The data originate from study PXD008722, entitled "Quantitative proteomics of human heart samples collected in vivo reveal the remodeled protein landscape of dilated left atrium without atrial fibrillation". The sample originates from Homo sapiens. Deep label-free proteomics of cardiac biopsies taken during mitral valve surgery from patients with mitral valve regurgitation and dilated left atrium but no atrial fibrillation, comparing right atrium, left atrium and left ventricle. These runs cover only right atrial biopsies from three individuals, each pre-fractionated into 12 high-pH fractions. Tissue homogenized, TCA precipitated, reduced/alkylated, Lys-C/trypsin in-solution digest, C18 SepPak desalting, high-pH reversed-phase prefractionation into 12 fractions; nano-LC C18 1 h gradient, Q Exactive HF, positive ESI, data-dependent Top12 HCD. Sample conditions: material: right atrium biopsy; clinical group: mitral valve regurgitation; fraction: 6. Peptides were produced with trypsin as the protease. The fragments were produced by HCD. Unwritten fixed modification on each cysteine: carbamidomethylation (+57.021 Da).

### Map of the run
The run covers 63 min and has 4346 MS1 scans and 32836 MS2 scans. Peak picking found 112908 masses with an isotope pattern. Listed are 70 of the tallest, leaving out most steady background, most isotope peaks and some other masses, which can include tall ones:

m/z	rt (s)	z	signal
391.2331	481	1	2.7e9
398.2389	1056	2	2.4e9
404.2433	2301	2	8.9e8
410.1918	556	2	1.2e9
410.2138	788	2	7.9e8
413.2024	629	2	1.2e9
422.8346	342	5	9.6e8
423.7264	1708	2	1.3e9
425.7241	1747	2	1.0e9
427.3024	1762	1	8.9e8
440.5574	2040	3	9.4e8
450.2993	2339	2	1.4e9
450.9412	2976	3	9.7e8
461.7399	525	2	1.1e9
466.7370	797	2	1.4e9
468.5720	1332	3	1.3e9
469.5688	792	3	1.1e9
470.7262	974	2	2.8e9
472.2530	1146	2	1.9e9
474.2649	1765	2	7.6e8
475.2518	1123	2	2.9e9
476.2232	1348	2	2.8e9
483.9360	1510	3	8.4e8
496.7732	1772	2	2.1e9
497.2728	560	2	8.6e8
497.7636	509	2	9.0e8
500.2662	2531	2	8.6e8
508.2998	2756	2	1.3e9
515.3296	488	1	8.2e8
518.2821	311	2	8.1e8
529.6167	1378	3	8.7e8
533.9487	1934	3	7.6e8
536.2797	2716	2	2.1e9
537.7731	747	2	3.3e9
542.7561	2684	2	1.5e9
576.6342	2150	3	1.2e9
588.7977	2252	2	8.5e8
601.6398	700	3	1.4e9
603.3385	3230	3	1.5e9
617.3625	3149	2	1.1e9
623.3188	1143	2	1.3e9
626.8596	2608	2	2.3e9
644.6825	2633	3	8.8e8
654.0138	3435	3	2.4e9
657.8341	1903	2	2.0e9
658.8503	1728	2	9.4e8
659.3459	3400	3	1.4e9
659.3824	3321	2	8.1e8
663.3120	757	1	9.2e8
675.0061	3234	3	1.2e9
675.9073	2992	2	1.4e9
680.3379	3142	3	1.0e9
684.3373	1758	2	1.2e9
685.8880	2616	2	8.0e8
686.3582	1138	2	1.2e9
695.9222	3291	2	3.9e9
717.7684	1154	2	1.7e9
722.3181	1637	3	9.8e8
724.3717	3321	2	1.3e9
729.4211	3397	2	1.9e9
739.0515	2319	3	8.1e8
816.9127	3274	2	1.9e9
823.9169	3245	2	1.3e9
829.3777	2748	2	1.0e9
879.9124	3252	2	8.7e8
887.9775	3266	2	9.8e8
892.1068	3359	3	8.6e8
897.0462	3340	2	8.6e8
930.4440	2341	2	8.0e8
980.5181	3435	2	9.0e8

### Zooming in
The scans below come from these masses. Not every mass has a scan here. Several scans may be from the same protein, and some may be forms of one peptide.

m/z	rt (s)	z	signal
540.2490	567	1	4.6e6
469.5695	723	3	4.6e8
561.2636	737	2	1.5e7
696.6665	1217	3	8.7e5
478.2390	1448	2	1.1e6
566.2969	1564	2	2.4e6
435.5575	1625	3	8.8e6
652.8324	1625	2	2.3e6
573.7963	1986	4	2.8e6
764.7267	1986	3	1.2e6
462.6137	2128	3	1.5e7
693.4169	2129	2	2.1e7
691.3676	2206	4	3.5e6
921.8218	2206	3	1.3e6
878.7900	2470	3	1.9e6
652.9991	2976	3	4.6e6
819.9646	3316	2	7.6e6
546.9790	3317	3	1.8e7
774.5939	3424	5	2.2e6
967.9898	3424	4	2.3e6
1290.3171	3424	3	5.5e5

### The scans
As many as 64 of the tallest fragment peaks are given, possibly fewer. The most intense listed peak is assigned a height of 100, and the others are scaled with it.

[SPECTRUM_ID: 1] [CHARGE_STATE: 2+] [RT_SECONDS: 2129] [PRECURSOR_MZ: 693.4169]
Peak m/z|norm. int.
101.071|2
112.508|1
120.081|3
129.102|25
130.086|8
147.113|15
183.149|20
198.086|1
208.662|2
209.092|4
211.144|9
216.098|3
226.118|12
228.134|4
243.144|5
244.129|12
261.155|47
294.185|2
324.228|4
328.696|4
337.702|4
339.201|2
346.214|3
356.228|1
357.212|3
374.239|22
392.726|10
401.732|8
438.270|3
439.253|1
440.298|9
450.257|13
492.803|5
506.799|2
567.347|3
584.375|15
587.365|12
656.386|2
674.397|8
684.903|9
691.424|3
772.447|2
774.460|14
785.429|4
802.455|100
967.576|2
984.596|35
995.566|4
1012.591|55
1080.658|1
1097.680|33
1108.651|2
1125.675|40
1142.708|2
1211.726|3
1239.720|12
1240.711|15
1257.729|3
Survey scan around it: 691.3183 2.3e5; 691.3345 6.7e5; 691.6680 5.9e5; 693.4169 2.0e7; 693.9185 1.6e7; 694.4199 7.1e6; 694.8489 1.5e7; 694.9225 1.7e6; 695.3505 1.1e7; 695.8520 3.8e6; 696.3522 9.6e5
Plausible peptides:
1. RLAVFSQPIINK [0.99]
Source protein: Ryanodine receptor 2 (RYR2, Q92736)
Fragment annotation: 147.113 y1, 261.155 y2, 374.239 y3, 584.375 y5, 440.298 b4, 587.365 b5, 674.397 b6, 337.702 b6^2+, 802.455 b7, 401.732 b7^2+, 450.257 b8^2+, 1012.591 b9, 506.799 b9^2+, 1125.675 b10, 1239.720 b11, 129.102 y1-H2O, 130.086 y1-NH3, 243.144 y2-H2O, 244.129 y2-NH3, 356.228 y3-H2O, 357.212 y3-NH3, 567.347 y5-NH3, 656.386 b6-H2O, 328.696 b6-H2O^2+, 785.429 b7-NH3, 392.726 b7-H2O^2+, 995.566 b9-NH3, 1108.651 b10-NH3, 774.460 a7, 984.596 a9, 1097.680 a10, 1211.726 a11, 684.903 precursor-NH3^2+, 183.149 int PI-CO, 198.086 int SQ-H2O, 211.144 int PI, 216.098 int SQ, 226.118 int QP, 228.134 int IN, 324.228 int PII, 339.201 int QPI, 438.270 int PIIN, 101.071 imm(Q), 120.081 imm(F)

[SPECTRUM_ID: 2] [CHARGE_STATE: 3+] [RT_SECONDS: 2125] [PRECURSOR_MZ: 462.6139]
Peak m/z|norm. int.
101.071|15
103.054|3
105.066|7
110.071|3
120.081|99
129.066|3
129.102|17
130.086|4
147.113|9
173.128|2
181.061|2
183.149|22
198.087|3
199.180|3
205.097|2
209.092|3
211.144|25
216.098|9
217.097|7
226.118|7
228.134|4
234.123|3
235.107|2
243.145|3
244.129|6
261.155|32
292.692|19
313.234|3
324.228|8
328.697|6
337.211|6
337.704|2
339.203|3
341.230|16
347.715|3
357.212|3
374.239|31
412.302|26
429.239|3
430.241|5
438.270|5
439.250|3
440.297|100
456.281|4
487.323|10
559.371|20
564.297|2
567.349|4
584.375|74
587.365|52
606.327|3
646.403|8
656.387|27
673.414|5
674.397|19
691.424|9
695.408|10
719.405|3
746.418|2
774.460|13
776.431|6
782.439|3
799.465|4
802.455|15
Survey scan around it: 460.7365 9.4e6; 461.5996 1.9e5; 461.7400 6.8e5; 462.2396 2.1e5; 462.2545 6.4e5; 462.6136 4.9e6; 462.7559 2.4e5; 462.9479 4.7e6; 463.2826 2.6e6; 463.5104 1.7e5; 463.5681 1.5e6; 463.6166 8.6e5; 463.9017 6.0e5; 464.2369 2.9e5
The same neutral mass as scan 1, at another charge and at about the same time. Shared peaks include scan 1's b5, b6, b6^2+, b7, y1, y2, y3 and y5.
Plausible peptides:
1. RLAVFSQPIINK [0.99]
Source protein: Ryanodine receptor 2 (RYR2, Q92736)
Fragment annotation: 147.113 y1, 261.155 y2, 374.239 y3, 487.323 y4, 584.375 y5, 292.692 y5^2+, 799.465 y7, 341.230 b3, 440.297 b4, 587.365 b5, 674.397 b6, 337.704 b6^2+, 802.455 b7, 129.102 y1-H2O, 130.086 y1-NH3, 243.145 y2-H2O, 244.129 y2-NH3, 357.212 y3-NH3, 567.349 y5-NH3, 695.408 y6-NH3, 782.439 y7-NH3, 656.387 b6-H2O, 328.697 b6-H2O^2+, 313.234 a3, 412.302 a4, 559.371 a5, 646.403 a6, 774.460 a7, 183.149 int PI-CO, 198.087 int SQ-H2O, 211.144 int PI, 216.098 int SQ, 217.097 int FS-H2O, 226.118 int QP, 228.134 int IN, 235.107 int FS, 324.228 int PII, 339.203 int QPI, 438.270 int PIIN, 101.071 imm(Q), 120.081 imm(F)

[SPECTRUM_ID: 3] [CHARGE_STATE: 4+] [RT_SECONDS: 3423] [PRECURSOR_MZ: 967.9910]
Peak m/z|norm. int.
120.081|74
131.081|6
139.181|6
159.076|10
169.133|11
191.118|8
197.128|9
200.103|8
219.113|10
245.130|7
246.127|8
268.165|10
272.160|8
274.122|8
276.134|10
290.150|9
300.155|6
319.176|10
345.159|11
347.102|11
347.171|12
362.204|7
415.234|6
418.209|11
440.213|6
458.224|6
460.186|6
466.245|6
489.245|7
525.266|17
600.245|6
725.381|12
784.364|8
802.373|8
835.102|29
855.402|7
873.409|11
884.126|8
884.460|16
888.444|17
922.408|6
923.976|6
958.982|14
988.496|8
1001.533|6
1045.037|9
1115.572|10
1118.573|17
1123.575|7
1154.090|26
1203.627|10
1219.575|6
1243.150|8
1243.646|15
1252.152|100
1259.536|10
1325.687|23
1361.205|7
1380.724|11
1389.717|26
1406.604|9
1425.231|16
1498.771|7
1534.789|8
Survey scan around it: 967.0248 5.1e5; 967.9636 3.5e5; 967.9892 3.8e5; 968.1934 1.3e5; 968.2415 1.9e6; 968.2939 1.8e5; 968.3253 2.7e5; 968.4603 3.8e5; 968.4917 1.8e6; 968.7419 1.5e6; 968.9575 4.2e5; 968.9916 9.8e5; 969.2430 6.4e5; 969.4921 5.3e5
Plausible peptides:
1. SALGECLAAFAGAFPVAFLETHLDKHNIYSIYNTK [0.99]
Source protein: Ryanodine receptor 2 (RYR2, Q92736)
Fragment annotation: 362.204 y3, 525.266 y4, 725.381 y6, 888.444 y7, 1001.533 y8, 1115.572 y9, 1380.724 y11, 923.976 y15^2+, 988.496 y16^2+, 1045.037 y17^2+, 1118.573 y18^2+, 1154.090 y19^2+, 1203.627 y20^2+, 1252.152 y21^2+, 835.102 y21^3+, 1325.687 y22^2+, 884.126 y22^3+, 1361.205 y23^2+, 1389.717 y24^2+, 1425.231 y25^2+, 1498.771 y26^2+, 159.076 b2, 272.160 b3, 458.224 b5, 802.373 b8, 873.409 b9, 1219.575 b13, 1243.150 y21-H2O^2+, 1243.646 y21-NH3^2+, 440.213 b5-H2O, 600.245 b6-H2O, 784.364 b8-H2O, 855.402 b9-H2O, 131.081 a2, 169.133 int PV-CO, 191.118 int AF-CO, 197.128 int PV, 200.103 int AGA, 219.113 int AF, 245.130 int FP, 246.127 int CL-CO, 268.165 int PVA, 274.122 int CL, 276.134 int FAG, 290.150 int AAF, 300.155 int LGE, 345.159 int CLA, 347.102 int GEC, 347.171 int AFAG, 415.234 int AFPV, 460.186 int LGEC, 120.081 imm(F), 884.460 y22^3+ 13C

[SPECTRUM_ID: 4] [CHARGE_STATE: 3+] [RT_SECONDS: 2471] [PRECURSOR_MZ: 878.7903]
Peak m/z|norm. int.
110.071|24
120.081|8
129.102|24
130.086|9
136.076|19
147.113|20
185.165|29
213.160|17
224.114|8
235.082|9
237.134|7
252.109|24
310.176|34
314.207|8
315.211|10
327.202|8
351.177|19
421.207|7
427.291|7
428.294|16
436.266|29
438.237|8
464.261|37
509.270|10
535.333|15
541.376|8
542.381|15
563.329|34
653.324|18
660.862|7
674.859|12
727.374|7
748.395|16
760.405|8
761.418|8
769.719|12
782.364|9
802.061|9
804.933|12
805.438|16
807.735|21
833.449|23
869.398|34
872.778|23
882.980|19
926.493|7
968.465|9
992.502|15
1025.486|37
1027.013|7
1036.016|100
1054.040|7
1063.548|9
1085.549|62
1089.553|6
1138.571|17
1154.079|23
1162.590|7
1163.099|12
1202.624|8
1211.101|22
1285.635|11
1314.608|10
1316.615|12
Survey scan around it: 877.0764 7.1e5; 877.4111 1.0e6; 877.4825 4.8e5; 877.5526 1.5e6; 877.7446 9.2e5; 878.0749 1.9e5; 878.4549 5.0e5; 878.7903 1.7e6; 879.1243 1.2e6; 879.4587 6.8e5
Plausible peptides:
1. LVNHVSSMRPNIFLGVSEGSAQYK selected as M+1 [0.99]
Source protein: Ryanodine receptor 2 (RYR2, Q92736)
Fragment annotation: 147.113 y1, 310.176 y2, 438.237 y3, 509.270 y4, 653.324 y6, 782.364 y7, 869.398 y8, 968.465 y9, 1025.486 y10, 1138.571 y11, 1285.635 y12, 992.502 y18^2+, 1036.016 y19^2+, 1085.549 y20^2+, 1154.079 y21^2+, 769.719 y21^3+, 1211.101 y22^2+, 807.735 y22^3+, 213.160 b2, 327.202 b3, 464.261 b4, 563.329 b5, 674.859 b12^2+, 748.395 b13^2+, 804.933 b14^2+, 833.449 b15^2+, 882.980 b16^2+, 926.493 b17^2+, 1162.590 b22^2+, 129.102 y1-H2O, 130.086 y1-NH3, 421.207 y3-NH3, 1027.013 y19-H2O^2+, 1054.040 b20-H2O^2+, 1089.553 b21-H2O^2+, 185.165 a2, 436.266 a4, 535.333 a5, 872.778 precursor-NH3^3+, 224.114 int NH-CO, 237.134 int HV, 252.109 int NH, 351.177 int VNH, 110.071 imm(H), 120.081 imm(F), 136.076 imm(Y), 805.438 b14^2+ 13C, 1163.099 b22^2+ 13C

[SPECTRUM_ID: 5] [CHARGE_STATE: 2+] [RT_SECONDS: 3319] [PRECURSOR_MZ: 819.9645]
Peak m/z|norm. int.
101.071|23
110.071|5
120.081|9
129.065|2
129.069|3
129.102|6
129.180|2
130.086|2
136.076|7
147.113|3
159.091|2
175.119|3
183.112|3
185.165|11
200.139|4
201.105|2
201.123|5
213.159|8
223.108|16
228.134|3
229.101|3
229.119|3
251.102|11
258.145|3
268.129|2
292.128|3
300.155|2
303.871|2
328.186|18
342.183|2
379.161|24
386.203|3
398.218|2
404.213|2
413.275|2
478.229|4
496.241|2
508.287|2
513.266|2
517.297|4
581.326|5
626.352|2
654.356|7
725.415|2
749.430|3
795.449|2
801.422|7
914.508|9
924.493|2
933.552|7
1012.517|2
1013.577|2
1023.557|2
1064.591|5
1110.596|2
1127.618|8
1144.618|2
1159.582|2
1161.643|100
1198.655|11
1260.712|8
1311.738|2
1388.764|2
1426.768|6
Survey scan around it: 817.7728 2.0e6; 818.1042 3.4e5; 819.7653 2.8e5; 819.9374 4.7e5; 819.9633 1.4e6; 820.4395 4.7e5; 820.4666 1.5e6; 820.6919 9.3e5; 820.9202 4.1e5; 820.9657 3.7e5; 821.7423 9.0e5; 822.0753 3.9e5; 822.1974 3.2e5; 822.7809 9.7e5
Plausible peptides:
1. VLDIANVLFHLEQK [0.99]
Source protein: Ryanodine receptor 2 (RYR2, Q92736)
Fragment annotation: 147.113 y1, 404.213 y3, 517.297 y4, 654.356 y5, 801.422 y6, 914.508 y7, 1013.577 y8, 1127.618 y9, 1198.655 y10, 1311.738 y11, 1426.768 y12, 213.159 b2, 328.186 b3, 626.352 b6, 725.415 b7, 129.102 y1-H2O, 130.086 y1-NH3, 258.145 y2-NH3, 386.203 y3-H2O, 1110.596 y9-NH3, 185.165 a2, 300.155 int DIA, 398.218 int LFH, 101.071 imm(Q), 110.071 imm(H), 120.081 imm(F)

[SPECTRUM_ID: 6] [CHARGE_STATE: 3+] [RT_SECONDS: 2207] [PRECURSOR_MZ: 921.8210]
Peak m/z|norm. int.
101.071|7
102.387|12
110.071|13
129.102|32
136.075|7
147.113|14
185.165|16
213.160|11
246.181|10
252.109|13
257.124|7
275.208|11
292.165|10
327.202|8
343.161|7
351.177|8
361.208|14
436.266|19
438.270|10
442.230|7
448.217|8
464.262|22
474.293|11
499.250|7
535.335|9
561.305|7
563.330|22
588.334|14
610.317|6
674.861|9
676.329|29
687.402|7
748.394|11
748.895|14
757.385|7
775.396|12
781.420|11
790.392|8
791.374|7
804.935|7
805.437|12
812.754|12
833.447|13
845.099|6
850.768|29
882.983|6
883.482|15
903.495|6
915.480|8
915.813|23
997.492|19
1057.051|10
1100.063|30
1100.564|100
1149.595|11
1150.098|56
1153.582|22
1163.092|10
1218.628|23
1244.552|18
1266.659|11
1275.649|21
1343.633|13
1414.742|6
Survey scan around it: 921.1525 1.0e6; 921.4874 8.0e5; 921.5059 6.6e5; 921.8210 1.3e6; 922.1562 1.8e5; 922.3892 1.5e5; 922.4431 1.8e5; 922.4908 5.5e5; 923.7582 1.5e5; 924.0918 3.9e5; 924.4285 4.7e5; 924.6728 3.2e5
Plausible peptides:
1. LVNHVSSMRPNIFLGVSEGSAQYKK selected as M+2 [0.99]
Source protein: Ryanodine receptor 2 (RYR2, Q92736)
Fragment annotation: 147.113 y1, 275.208 y2, 438.270 y3, 781.420 y7, 997.492 y9, 499.250 y9^2+, 1153.582 y11, 1266.659 y12, 1100.063 y20^2+, 1149.595 y21^2+, 213.160 b2, 327.202 b3, 464.262 b4, 563.330 b5, 674.861 b12^2+, 748.394 b13^2+, 804.935 b14^2+, 833.447 b15^2+, 882.983 b16^2+, 129.102 y1-H2O, 185.165 a2, 436.266 a4, 535.335 a5, 915.480 precursor-NH3^3+, 351.177 int VNH, 101.071 imm(Q), 110.071 imm(H), 136.075 imm(Y), 748.895 b13^2+ 13C, 805.437 b14^2+ 13C, 883.482 b16^2+ 13C, 915.813 precursor-NH3^3+ 13C, 1100.564 y20^2+ 13C, 1150.098 y21^2+ 13C

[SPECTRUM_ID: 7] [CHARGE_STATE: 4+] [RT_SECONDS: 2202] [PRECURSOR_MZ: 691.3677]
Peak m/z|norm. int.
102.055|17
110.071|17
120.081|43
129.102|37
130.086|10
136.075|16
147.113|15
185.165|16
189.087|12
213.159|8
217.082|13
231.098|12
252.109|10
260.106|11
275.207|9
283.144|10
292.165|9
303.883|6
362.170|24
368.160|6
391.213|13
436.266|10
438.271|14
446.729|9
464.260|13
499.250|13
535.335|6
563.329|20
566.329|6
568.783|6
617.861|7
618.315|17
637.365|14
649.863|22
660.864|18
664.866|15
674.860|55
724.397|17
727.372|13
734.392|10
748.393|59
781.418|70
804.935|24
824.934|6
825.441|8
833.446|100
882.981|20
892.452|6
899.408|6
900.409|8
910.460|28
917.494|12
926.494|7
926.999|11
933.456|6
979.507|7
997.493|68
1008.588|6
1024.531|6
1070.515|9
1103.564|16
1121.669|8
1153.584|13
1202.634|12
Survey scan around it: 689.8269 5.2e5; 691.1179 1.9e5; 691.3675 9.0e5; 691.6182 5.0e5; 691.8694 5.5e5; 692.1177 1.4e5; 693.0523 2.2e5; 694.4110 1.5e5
Plausible peptides:
1. LVNHVSSMRPNIFLGVSEGSAQYKK selected as M+1 [0.99]
Source protein: Ryanodine receptor 2 (RYR2, Q92736)
Fragment annotation: 147.113 y1, 275.207 y2, 438.271 y3, 566.329 y4, 637.365 y5, 724.397 y6, 781.418 y7, 391.213 y7^2+, 910.460 y8, 997.493 y9, 499.250 y9^2+, 1153.584 y11, 213.159 b2, 464.260 b4, 563.329 b5, 1024.531 b9, 618.315 b11^2+, 674.860 b12^2+, 748.393 b13^2+, 804.935 b14^2+, 833.446 b15^2+, 882.981 b16^2+, 926.494 b17^2+, 129.102 y1-H2O, 130.086 y1-NH3, 892.452 y8-H2O, 446.729 y8-H2O^2+, 568.783 y11-NH3^2+, 824.934 b15-NH3^2+, 917.494 b17-H2O^2+, 185.165 a2, 436.266 a4, 535.335 a5, 189.087 int SE-CO, 217.082 int SE, 252.109 int NH, 292.165 int YK, 102.055 imm(E), 110.071 imm(H), 120.081 imm(F), 136.075 imm(Y), 825.441 b15-NH3^2+ 13C, 926.999 b17^2+ 13C

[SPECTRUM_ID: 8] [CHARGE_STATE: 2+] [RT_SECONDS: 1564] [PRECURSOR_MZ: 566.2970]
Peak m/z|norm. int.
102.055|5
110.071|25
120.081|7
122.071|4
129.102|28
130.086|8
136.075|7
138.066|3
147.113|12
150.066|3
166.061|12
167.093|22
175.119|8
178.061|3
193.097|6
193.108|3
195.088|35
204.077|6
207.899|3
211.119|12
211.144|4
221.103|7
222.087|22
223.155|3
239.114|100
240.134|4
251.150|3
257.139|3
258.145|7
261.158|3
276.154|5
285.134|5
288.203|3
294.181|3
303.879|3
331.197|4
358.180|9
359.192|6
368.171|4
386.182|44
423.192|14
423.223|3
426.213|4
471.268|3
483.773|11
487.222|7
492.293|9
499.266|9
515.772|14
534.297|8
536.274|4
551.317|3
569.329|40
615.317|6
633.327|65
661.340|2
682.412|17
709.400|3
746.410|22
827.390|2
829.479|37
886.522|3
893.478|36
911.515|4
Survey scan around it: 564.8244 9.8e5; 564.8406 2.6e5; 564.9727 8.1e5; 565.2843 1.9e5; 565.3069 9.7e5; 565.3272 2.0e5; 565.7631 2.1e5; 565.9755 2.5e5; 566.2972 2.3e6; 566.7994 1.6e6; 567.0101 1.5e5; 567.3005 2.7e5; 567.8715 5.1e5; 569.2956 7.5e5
Plausible peptides:
1. THFLPLM[Oxidation]EK [0.99]
Source protein: Ryanodine receptor 2 (RYR2, Q92736)
Fragment annotation: 147.113 y1, 276.154 y2, 423.192 y3, 536.274 y4, 633.327 y5, 746.410 y6, 893.478 y7, 515.772 y8^2+, 239.114 b2, 386.182 b3, 499.266 b4, 709.400 b6, 129.102 y1-H2O, 130.086 y1-NH3, 258.145 y2-H2O, 359.192 y3-CH4SO, 569.329 y5-CH4SO, 615.317 y5-H2O, 682.412 y6-CH4SO, 829.479 y7-CH4SO, 483.773 y8-CH4SO^2+, 221.103 b2-H2O, 368.171 b3-H2O, 211.119 a2, 471.268 a4, 534.297 precursor-CH4SO^2+, 211.144 int LP, 257.139 int HF-CO, 261.158 int FL, 285.134 int HF, 358.180 int PLM[Oxidation], 487.222 int PLM[Oxidation]E, 102.055 imm(E), 110.071 imm(H), 120.081 imm(F)

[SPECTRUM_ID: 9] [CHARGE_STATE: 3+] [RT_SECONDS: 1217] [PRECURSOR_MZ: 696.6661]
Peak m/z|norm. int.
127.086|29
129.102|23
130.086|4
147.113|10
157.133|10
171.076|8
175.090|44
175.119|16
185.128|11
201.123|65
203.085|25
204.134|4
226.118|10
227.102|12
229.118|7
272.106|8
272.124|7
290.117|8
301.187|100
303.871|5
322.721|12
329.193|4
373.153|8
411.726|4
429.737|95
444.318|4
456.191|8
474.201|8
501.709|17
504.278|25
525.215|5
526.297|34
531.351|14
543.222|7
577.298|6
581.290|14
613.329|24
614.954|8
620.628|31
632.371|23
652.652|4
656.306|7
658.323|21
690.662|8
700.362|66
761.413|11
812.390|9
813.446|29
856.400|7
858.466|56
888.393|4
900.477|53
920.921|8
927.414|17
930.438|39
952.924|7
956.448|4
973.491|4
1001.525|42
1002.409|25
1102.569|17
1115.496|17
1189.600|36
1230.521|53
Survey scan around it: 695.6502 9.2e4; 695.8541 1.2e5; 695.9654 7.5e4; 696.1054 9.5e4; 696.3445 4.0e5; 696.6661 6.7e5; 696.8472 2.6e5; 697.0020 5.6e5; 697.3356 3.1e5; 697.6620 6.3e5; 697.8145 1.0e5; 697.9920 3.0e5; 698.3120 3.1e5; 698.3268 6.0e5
Plausible peptides:
1. DLPNRTDDTSDPEKTVER [0.99]
Source protein: Ryanodine receptor 2 (RYR2, Q92736)
Fragment annotation: 175.119 y1, 504.278 y4, 632.371 y5, 761.413 y6, 858.466 y7, 429.737 y7^2+, 973.491 y8, 581.290 y10^2+, 930.438 y16^2+, 620.628 y16^3+, 658.323 y17^3+, 229.118 b2, 812.390 b7, 927.414 b8, 1115.496 b10, 1230.521 b11, 201.123 a2, 690.662 precursor-H2O^3+
Likely also present: AMSTTSISSPQPGK (2+, m/z 696.35): 147.113 y1, 203.085 b2, 204.134 y2, 290.117 b3, 301.187 y3, 526.297 y5, 613.329 y6, 700.362 y7, 813.446 y8, 900.477 y9, 1001.525 y10, 1102.569 y11, 1189.600 y12

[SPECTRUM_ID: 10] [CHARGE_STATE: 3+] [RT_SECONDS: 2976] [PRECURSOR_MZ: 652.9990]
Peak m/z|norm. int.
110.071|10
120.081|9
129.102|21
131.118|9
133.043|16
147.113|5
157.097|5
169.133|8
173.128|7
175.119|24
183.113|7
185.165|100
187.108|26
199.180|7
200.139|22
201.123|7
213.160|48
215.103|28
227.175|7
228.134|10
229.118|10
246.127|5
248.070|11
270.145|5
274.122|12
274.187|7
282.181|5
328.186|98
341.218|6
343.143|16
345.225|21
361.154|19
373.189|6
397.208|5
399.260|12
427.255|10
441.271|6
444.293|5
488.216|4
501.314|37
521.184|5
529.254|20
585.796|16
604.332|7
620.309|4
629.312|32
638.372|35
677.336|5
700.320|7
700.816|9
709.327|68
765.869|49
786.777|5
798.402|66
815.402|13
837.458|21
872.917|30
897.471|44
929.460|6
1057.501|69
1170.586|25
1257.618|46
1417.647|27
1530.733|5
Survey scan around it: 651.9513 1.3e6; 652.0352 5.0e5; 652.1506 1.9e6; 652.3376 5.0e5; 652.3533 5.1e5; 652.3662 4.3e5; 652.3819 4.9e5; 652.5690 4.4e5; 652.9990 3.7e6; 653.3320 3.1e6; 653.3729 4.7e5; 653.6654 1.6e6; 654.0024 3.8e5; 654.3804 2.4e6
Plausible peptides:
1. VLDVLCSLCVCHGVAVR [0.99]
Source protein: Ryanodine receptor 2 (RYR2, Q92736)
Fragment annotation: 175.119 y1, 274.187 y2, 345.225 y3, 444.293 y4, 501.314 y5, 638.372 y6, 798.402 y7, 897.471 y8, 1057.501 y9, 529.254 y9^2+, 1170.586 y10, 585.796 y10^2+, 1257.618 y11, 629.312 y11^2+, 1417.647 y12, 709.327 y12^2+, 1530.733 y13, 765.869 y13^2+, 815.402 y14^2+, 872.917 y15^2+, 929.460 y16^2+, 213.160 b2, 328.186 b3, 427.255 b4, 620.309 y11-H2O^2+, 700.320 y12-H2O^2+, 700.816 y12-NH3^2+, 185.165 a2, 399.260 a4, 129.102 int GV-CO, 157.097 int GV, 173.128 int SL-CO, 183.113 int SL-H2O, 187.108 int DV-CO, 201.123 int SL, 215.103 int DV, 228.134 int GVA, 229.118 int LD, 246.127 int LC-CO, 248.070 int CS, 274.122 int LC, 343.143 int LCS-H2O, 361.154 int LCS, 373.189 int VLC, 441.271 int LDVL, 488.216 int DVLC, 521.184 int CSLC, 110.071 imm(H), 133.043 imm(C(cam))

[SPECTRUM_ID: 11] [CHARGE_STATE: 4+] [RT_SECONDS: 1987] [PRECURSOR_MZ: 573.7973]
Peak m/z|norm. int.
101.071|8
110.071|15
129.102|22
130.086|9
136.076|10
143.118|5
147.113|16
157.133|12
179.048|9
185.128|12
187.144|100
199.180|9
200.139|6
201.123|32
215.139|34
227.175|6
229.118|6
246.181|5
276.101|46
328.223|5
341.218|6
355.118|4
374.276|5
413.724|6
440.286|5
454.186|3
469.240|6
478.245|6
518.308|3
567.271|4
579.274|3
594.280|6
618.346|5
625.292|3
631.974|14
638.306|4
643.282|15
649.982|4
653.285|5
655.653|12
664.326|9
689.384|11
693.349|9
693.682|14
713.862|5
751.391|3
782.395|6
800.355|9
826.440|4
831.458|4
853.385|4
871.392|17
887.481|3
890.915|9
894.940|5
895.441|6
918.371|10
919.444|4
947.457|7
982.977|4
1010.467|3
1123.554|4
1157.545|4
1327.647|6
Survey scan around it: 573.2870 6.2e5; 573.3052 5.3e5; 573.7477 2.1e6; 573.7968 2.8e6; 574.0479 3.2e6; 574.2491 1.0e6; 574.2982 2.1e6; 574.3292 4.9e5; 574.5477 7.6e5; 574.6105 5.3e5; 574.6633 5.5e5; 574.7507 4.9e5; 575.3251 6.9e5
Plausible peptides:
1. TLLALGCHVGISDEHAEDKVK [0.99]
Source protein: Ryanodine receptor 2 (RYR2, Q92736)
Fragment annotation: 147.113 y1, 246.181 y2, 374.276 y3, 618.346 y5, 689.384 y6, 826.440 y7, 413.724 y7^2+, 478.245 y8^2+, 1157.545 y10, 579.274 y10^2+, 1327.647 y12, 664.326 y12^2+, 713.862 y13^2+, 782.395 y14^2+, 890.915 y16^2+, 594.280 y16^3+, 947.457 y17^2+, 631.974 y17^3+, 982.977 y18^2+, 655.653 y18^3+, 693.349 y19^3+, 215.139 b2, 328.223 b3, 129.102 y1-H2O, 130.086 y1-NH3, 469.240 y8-H2O^2+, 187.144 a2, 157.133 int LA-CO, 185.128 int LA, 199.180 int LL-CO, 201.123 int IS, 227.175 int LL, 355.118 int GCH, 454.186 int GCHV, 110.071 imm(H), 693.682 y19^3+ 13C
Likely also present: DLSEAHFAPC (2+, m/z 573.75): 179.048 y1, 229.118 b2, 276.101 y2, 653.285 b6, 800.355 b7, 871.392 b8, 918.371 y8

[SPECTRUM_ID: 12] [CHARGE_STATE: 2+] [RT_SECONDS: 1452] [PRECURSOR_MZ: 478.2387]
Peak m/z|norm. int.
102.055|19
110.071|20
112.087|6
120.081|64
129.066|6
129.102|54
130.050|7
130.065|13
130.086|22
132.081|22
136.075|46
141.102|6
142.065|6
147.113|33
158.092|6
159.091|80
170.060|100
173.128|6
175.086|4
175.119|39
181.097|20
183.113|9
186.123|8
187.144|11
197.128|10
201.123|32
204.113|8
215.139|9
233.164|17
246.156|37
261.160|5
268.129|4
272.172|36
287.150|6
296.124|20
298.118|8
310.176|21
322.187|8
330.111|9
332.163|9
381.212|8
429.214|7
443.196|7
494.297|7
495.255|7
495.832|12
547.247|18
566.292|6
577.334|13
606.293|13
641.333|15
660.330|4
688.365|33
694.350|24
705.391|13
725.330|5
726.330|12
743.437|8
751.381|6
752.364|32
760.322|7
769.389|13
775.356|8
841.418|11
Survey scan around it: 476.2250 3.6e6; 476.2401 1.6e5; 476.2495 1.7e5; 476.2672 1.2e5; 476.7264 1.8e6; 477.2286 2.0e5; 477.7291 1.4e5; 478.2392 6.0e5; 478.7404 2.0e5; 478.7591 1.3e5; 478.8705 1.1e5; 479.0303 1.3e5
Plausible peptides:
1. WQM[Oxidation]ALYK [0.99]
Source protein: Ryanodine receptor 2 (RYR2, Q92736)
Fragment annotation: 147.113 y1, 310.176 y2, 494.297 y4, 641.333 y5, 769.389 y6, 129.102 y1-H2O, 130.086 y1-NH3, 577.334 y5-CH4SO, 705.391 y6-CH4SO, 752.364 y6-NH3, 298.118 b2-NH3, 287.150 a2, 332.163 int M[Oxidation]AL, 136.075 imm(Y), 159.091 imm(W)

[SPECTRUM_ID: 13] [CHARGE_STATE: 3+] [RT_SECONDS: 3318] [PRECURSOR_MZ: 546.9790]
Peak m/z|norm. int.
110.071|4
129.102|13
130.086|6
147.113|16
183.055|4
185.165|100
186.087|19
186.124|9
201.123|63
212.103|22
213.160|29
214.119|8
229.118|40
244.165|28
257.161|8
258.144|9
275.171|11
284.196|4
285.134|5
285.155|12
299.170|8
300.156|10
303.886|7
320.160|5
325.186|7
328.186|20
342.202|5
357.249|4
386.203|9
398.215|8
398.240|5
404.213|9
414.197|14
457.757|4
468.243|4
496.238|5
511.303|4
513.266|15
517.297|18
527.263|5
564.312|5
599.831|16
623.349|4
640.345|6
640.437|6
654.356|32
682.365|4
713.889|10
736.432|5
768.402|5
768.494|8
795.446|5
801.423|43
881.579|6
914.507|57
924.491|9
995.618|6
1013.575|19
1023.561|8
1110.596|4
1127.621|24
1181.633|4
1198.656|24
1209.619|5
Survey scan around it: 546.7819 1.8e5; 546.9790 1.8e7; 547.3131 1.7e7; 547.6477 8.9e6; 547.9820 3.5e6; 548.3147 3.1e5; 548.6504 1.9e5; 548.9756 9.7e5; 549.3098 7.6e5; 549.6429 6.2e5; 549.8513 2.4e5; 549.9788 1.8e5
The same neutral mass as scan 5, in a different charge state and at about the same time. Shared peaks include scan 5's y3, y4, y5, y6, y7, y8, y9 and y10.
Plausible peptides:
1. VLDIANVLFHLEQK [0.99]
Source protein: Ryanodine receptor 2 (RYR2, Q92736)
Fragment annotation: 147.113 y1, 275.171 y2, 404.213 y3, 517.297 y4, 654.356 y5, 801.423 y6, 914.507 y7, 457.757 y7^2+, 1013.575 y8, 1127.621 y9, 564.312 y9^2+, 1198.656 y10, 599.831 y10^2+, 713.889 y12^2+, 213.160 b2, 328.186 b3, 129.102 y1-H2O, 130.086 y1-NH3, 257.161 y2-H2O, 258.144 y2-NH3, 386.203 y3-H2O, 1110.596 y9-NH3, 1181.633 y10-NH3, 185.165 a2, 186.087 int AN, 186.124 int NV-CO, 201.123 int LD-CO, 214.119 int NV, 229.118 int LD, 285.134 int FH, 285.155 int ANV, 299.170 int IAN, 300.156 int DIA, 342.202 int LDI, 398.215 int LFH, 398.240 int IANV, 414.197 int DIAN, 511.303 int LFHL, 527.263 int FHLE, 110.071 imm(H)

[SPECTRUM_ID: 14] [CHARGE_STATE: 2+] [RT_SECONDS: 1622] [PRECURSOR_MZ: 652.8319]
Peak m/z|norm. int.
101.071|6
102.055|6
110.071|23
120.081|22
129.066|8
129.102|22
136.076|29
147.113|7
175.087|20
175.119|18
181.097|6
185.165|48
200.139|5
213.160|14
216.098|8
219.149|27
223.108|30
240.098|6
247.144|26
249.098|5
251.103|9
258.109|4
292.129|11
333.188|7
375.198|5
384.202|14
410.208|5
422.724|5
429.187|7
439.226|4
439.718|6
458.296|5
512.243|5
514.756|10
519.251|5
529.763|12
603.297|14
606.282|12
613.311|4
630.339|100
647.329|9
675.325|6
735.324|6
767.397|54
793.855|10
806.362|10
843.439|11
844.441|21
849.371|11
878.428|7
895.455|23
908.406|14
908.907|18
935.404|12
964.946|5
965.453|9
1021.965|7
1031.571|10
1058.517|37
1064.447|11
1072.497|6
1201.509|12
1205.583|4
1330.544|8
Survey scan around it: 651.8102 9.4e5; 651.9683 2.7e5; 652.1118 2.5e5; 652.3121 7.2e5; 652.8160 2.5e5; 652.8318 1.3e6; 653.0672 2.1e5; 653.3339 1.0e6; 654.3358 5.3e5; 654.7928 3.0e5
Plausible peptides:
1. VFYQHPNLMR [0.99]
Source protein: Ryanodine receptor 2 (RYR2, Q92736) (or a close relative)
Fragment annotation: 175.119 y1, 630.339 y5, 767.397 y6, 384.202 y6^2+, 895.455 y7, 1058.517 y8, 529.763 y8^2+, 1205.583 y9, 603.297 y9^2+, 247.144 b2, 410.208 b3, 675.325 b5, 613.311 y5-NH3, 878.428 y7-NH3, 439.718 y7-NH3^2+, 219.149 a2, 647.329 a5, 292.129 int YQ, 429.187 int YQH, 101.071 imm(Q), 110.071 imm(H), 120.081 imm(F), 136.076 imm(Y)

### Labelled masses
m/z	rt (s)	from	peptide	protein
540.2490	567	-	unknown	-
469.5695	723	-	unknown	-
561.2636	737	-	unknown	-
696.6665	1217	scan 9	DLPNRTDDTSDPEKTVER	RYR2
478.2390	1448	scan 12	WQM[Oxidation]ALYK	RYR2
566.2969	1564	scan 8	THFLPLM[Oxidation]EK	RYR2
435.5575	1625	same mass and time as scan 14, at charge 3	VFYQHPNLMR	RYR2 (or a close relative)
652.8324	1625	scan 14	VFYQHPNLMR	RYR2 (or a close relative)
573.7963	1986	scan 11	TLLALGCHVGISDEHAEDKVK	RYR2
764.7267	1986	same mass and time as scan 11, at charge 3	TLLALGCHVGISDEHAEDKVK	RYR2
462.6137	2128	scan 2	RLAVFSQPIINK	RYR2
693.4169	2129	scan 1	RLAVFSQPIINK	RYR2
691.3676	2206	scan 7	LVNHVSSMRPNIFLGVSEGSAQYKK selected as M+1	RYR2
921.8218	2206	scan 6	LVNHVSSMRPNIFLGVSEGSAQYKK selected as M+2	RYR2
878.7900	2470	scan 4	LVNHVSSMRPNIFLGVSEGSAQYK selected as M+1	RYR2
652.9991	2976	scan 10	VLDVLCSLCVCHGVAVR	RYR2
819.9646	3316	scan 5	VLDIANVLFHLEQK	RYR2
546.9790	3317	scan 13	VLDIANVLFHLEQK	RYR2
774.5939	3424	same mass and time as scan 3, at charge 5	SALGECLAAFAGAFPVAFLETHLDKHNIYSIYNTK	RYR2
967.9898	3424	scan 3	SALGECLAAFAGAFPVAFLETHLDKHNIYSIYNTK	RYR2
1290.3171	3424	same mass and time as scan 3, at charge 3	SALGECLAAFAGAFPVAFLETHLDKHNIYSIYNTK	RYR2

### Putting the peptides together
- Scans 1, 2, 3, 4, 5, 6, 7, 8, 9, 10, 11, 12, 13 and 14: 11 peptides of Ryanodine receptor 2 (RYR2, Q92736). These scans cover residues 610-626, 648-672, 942-962, 2154-2163, 3153-3187, 3298-3309, 3317-3325 and 3526-3564 of its 4967 residues. 1 of the peptides could also come from a close relative.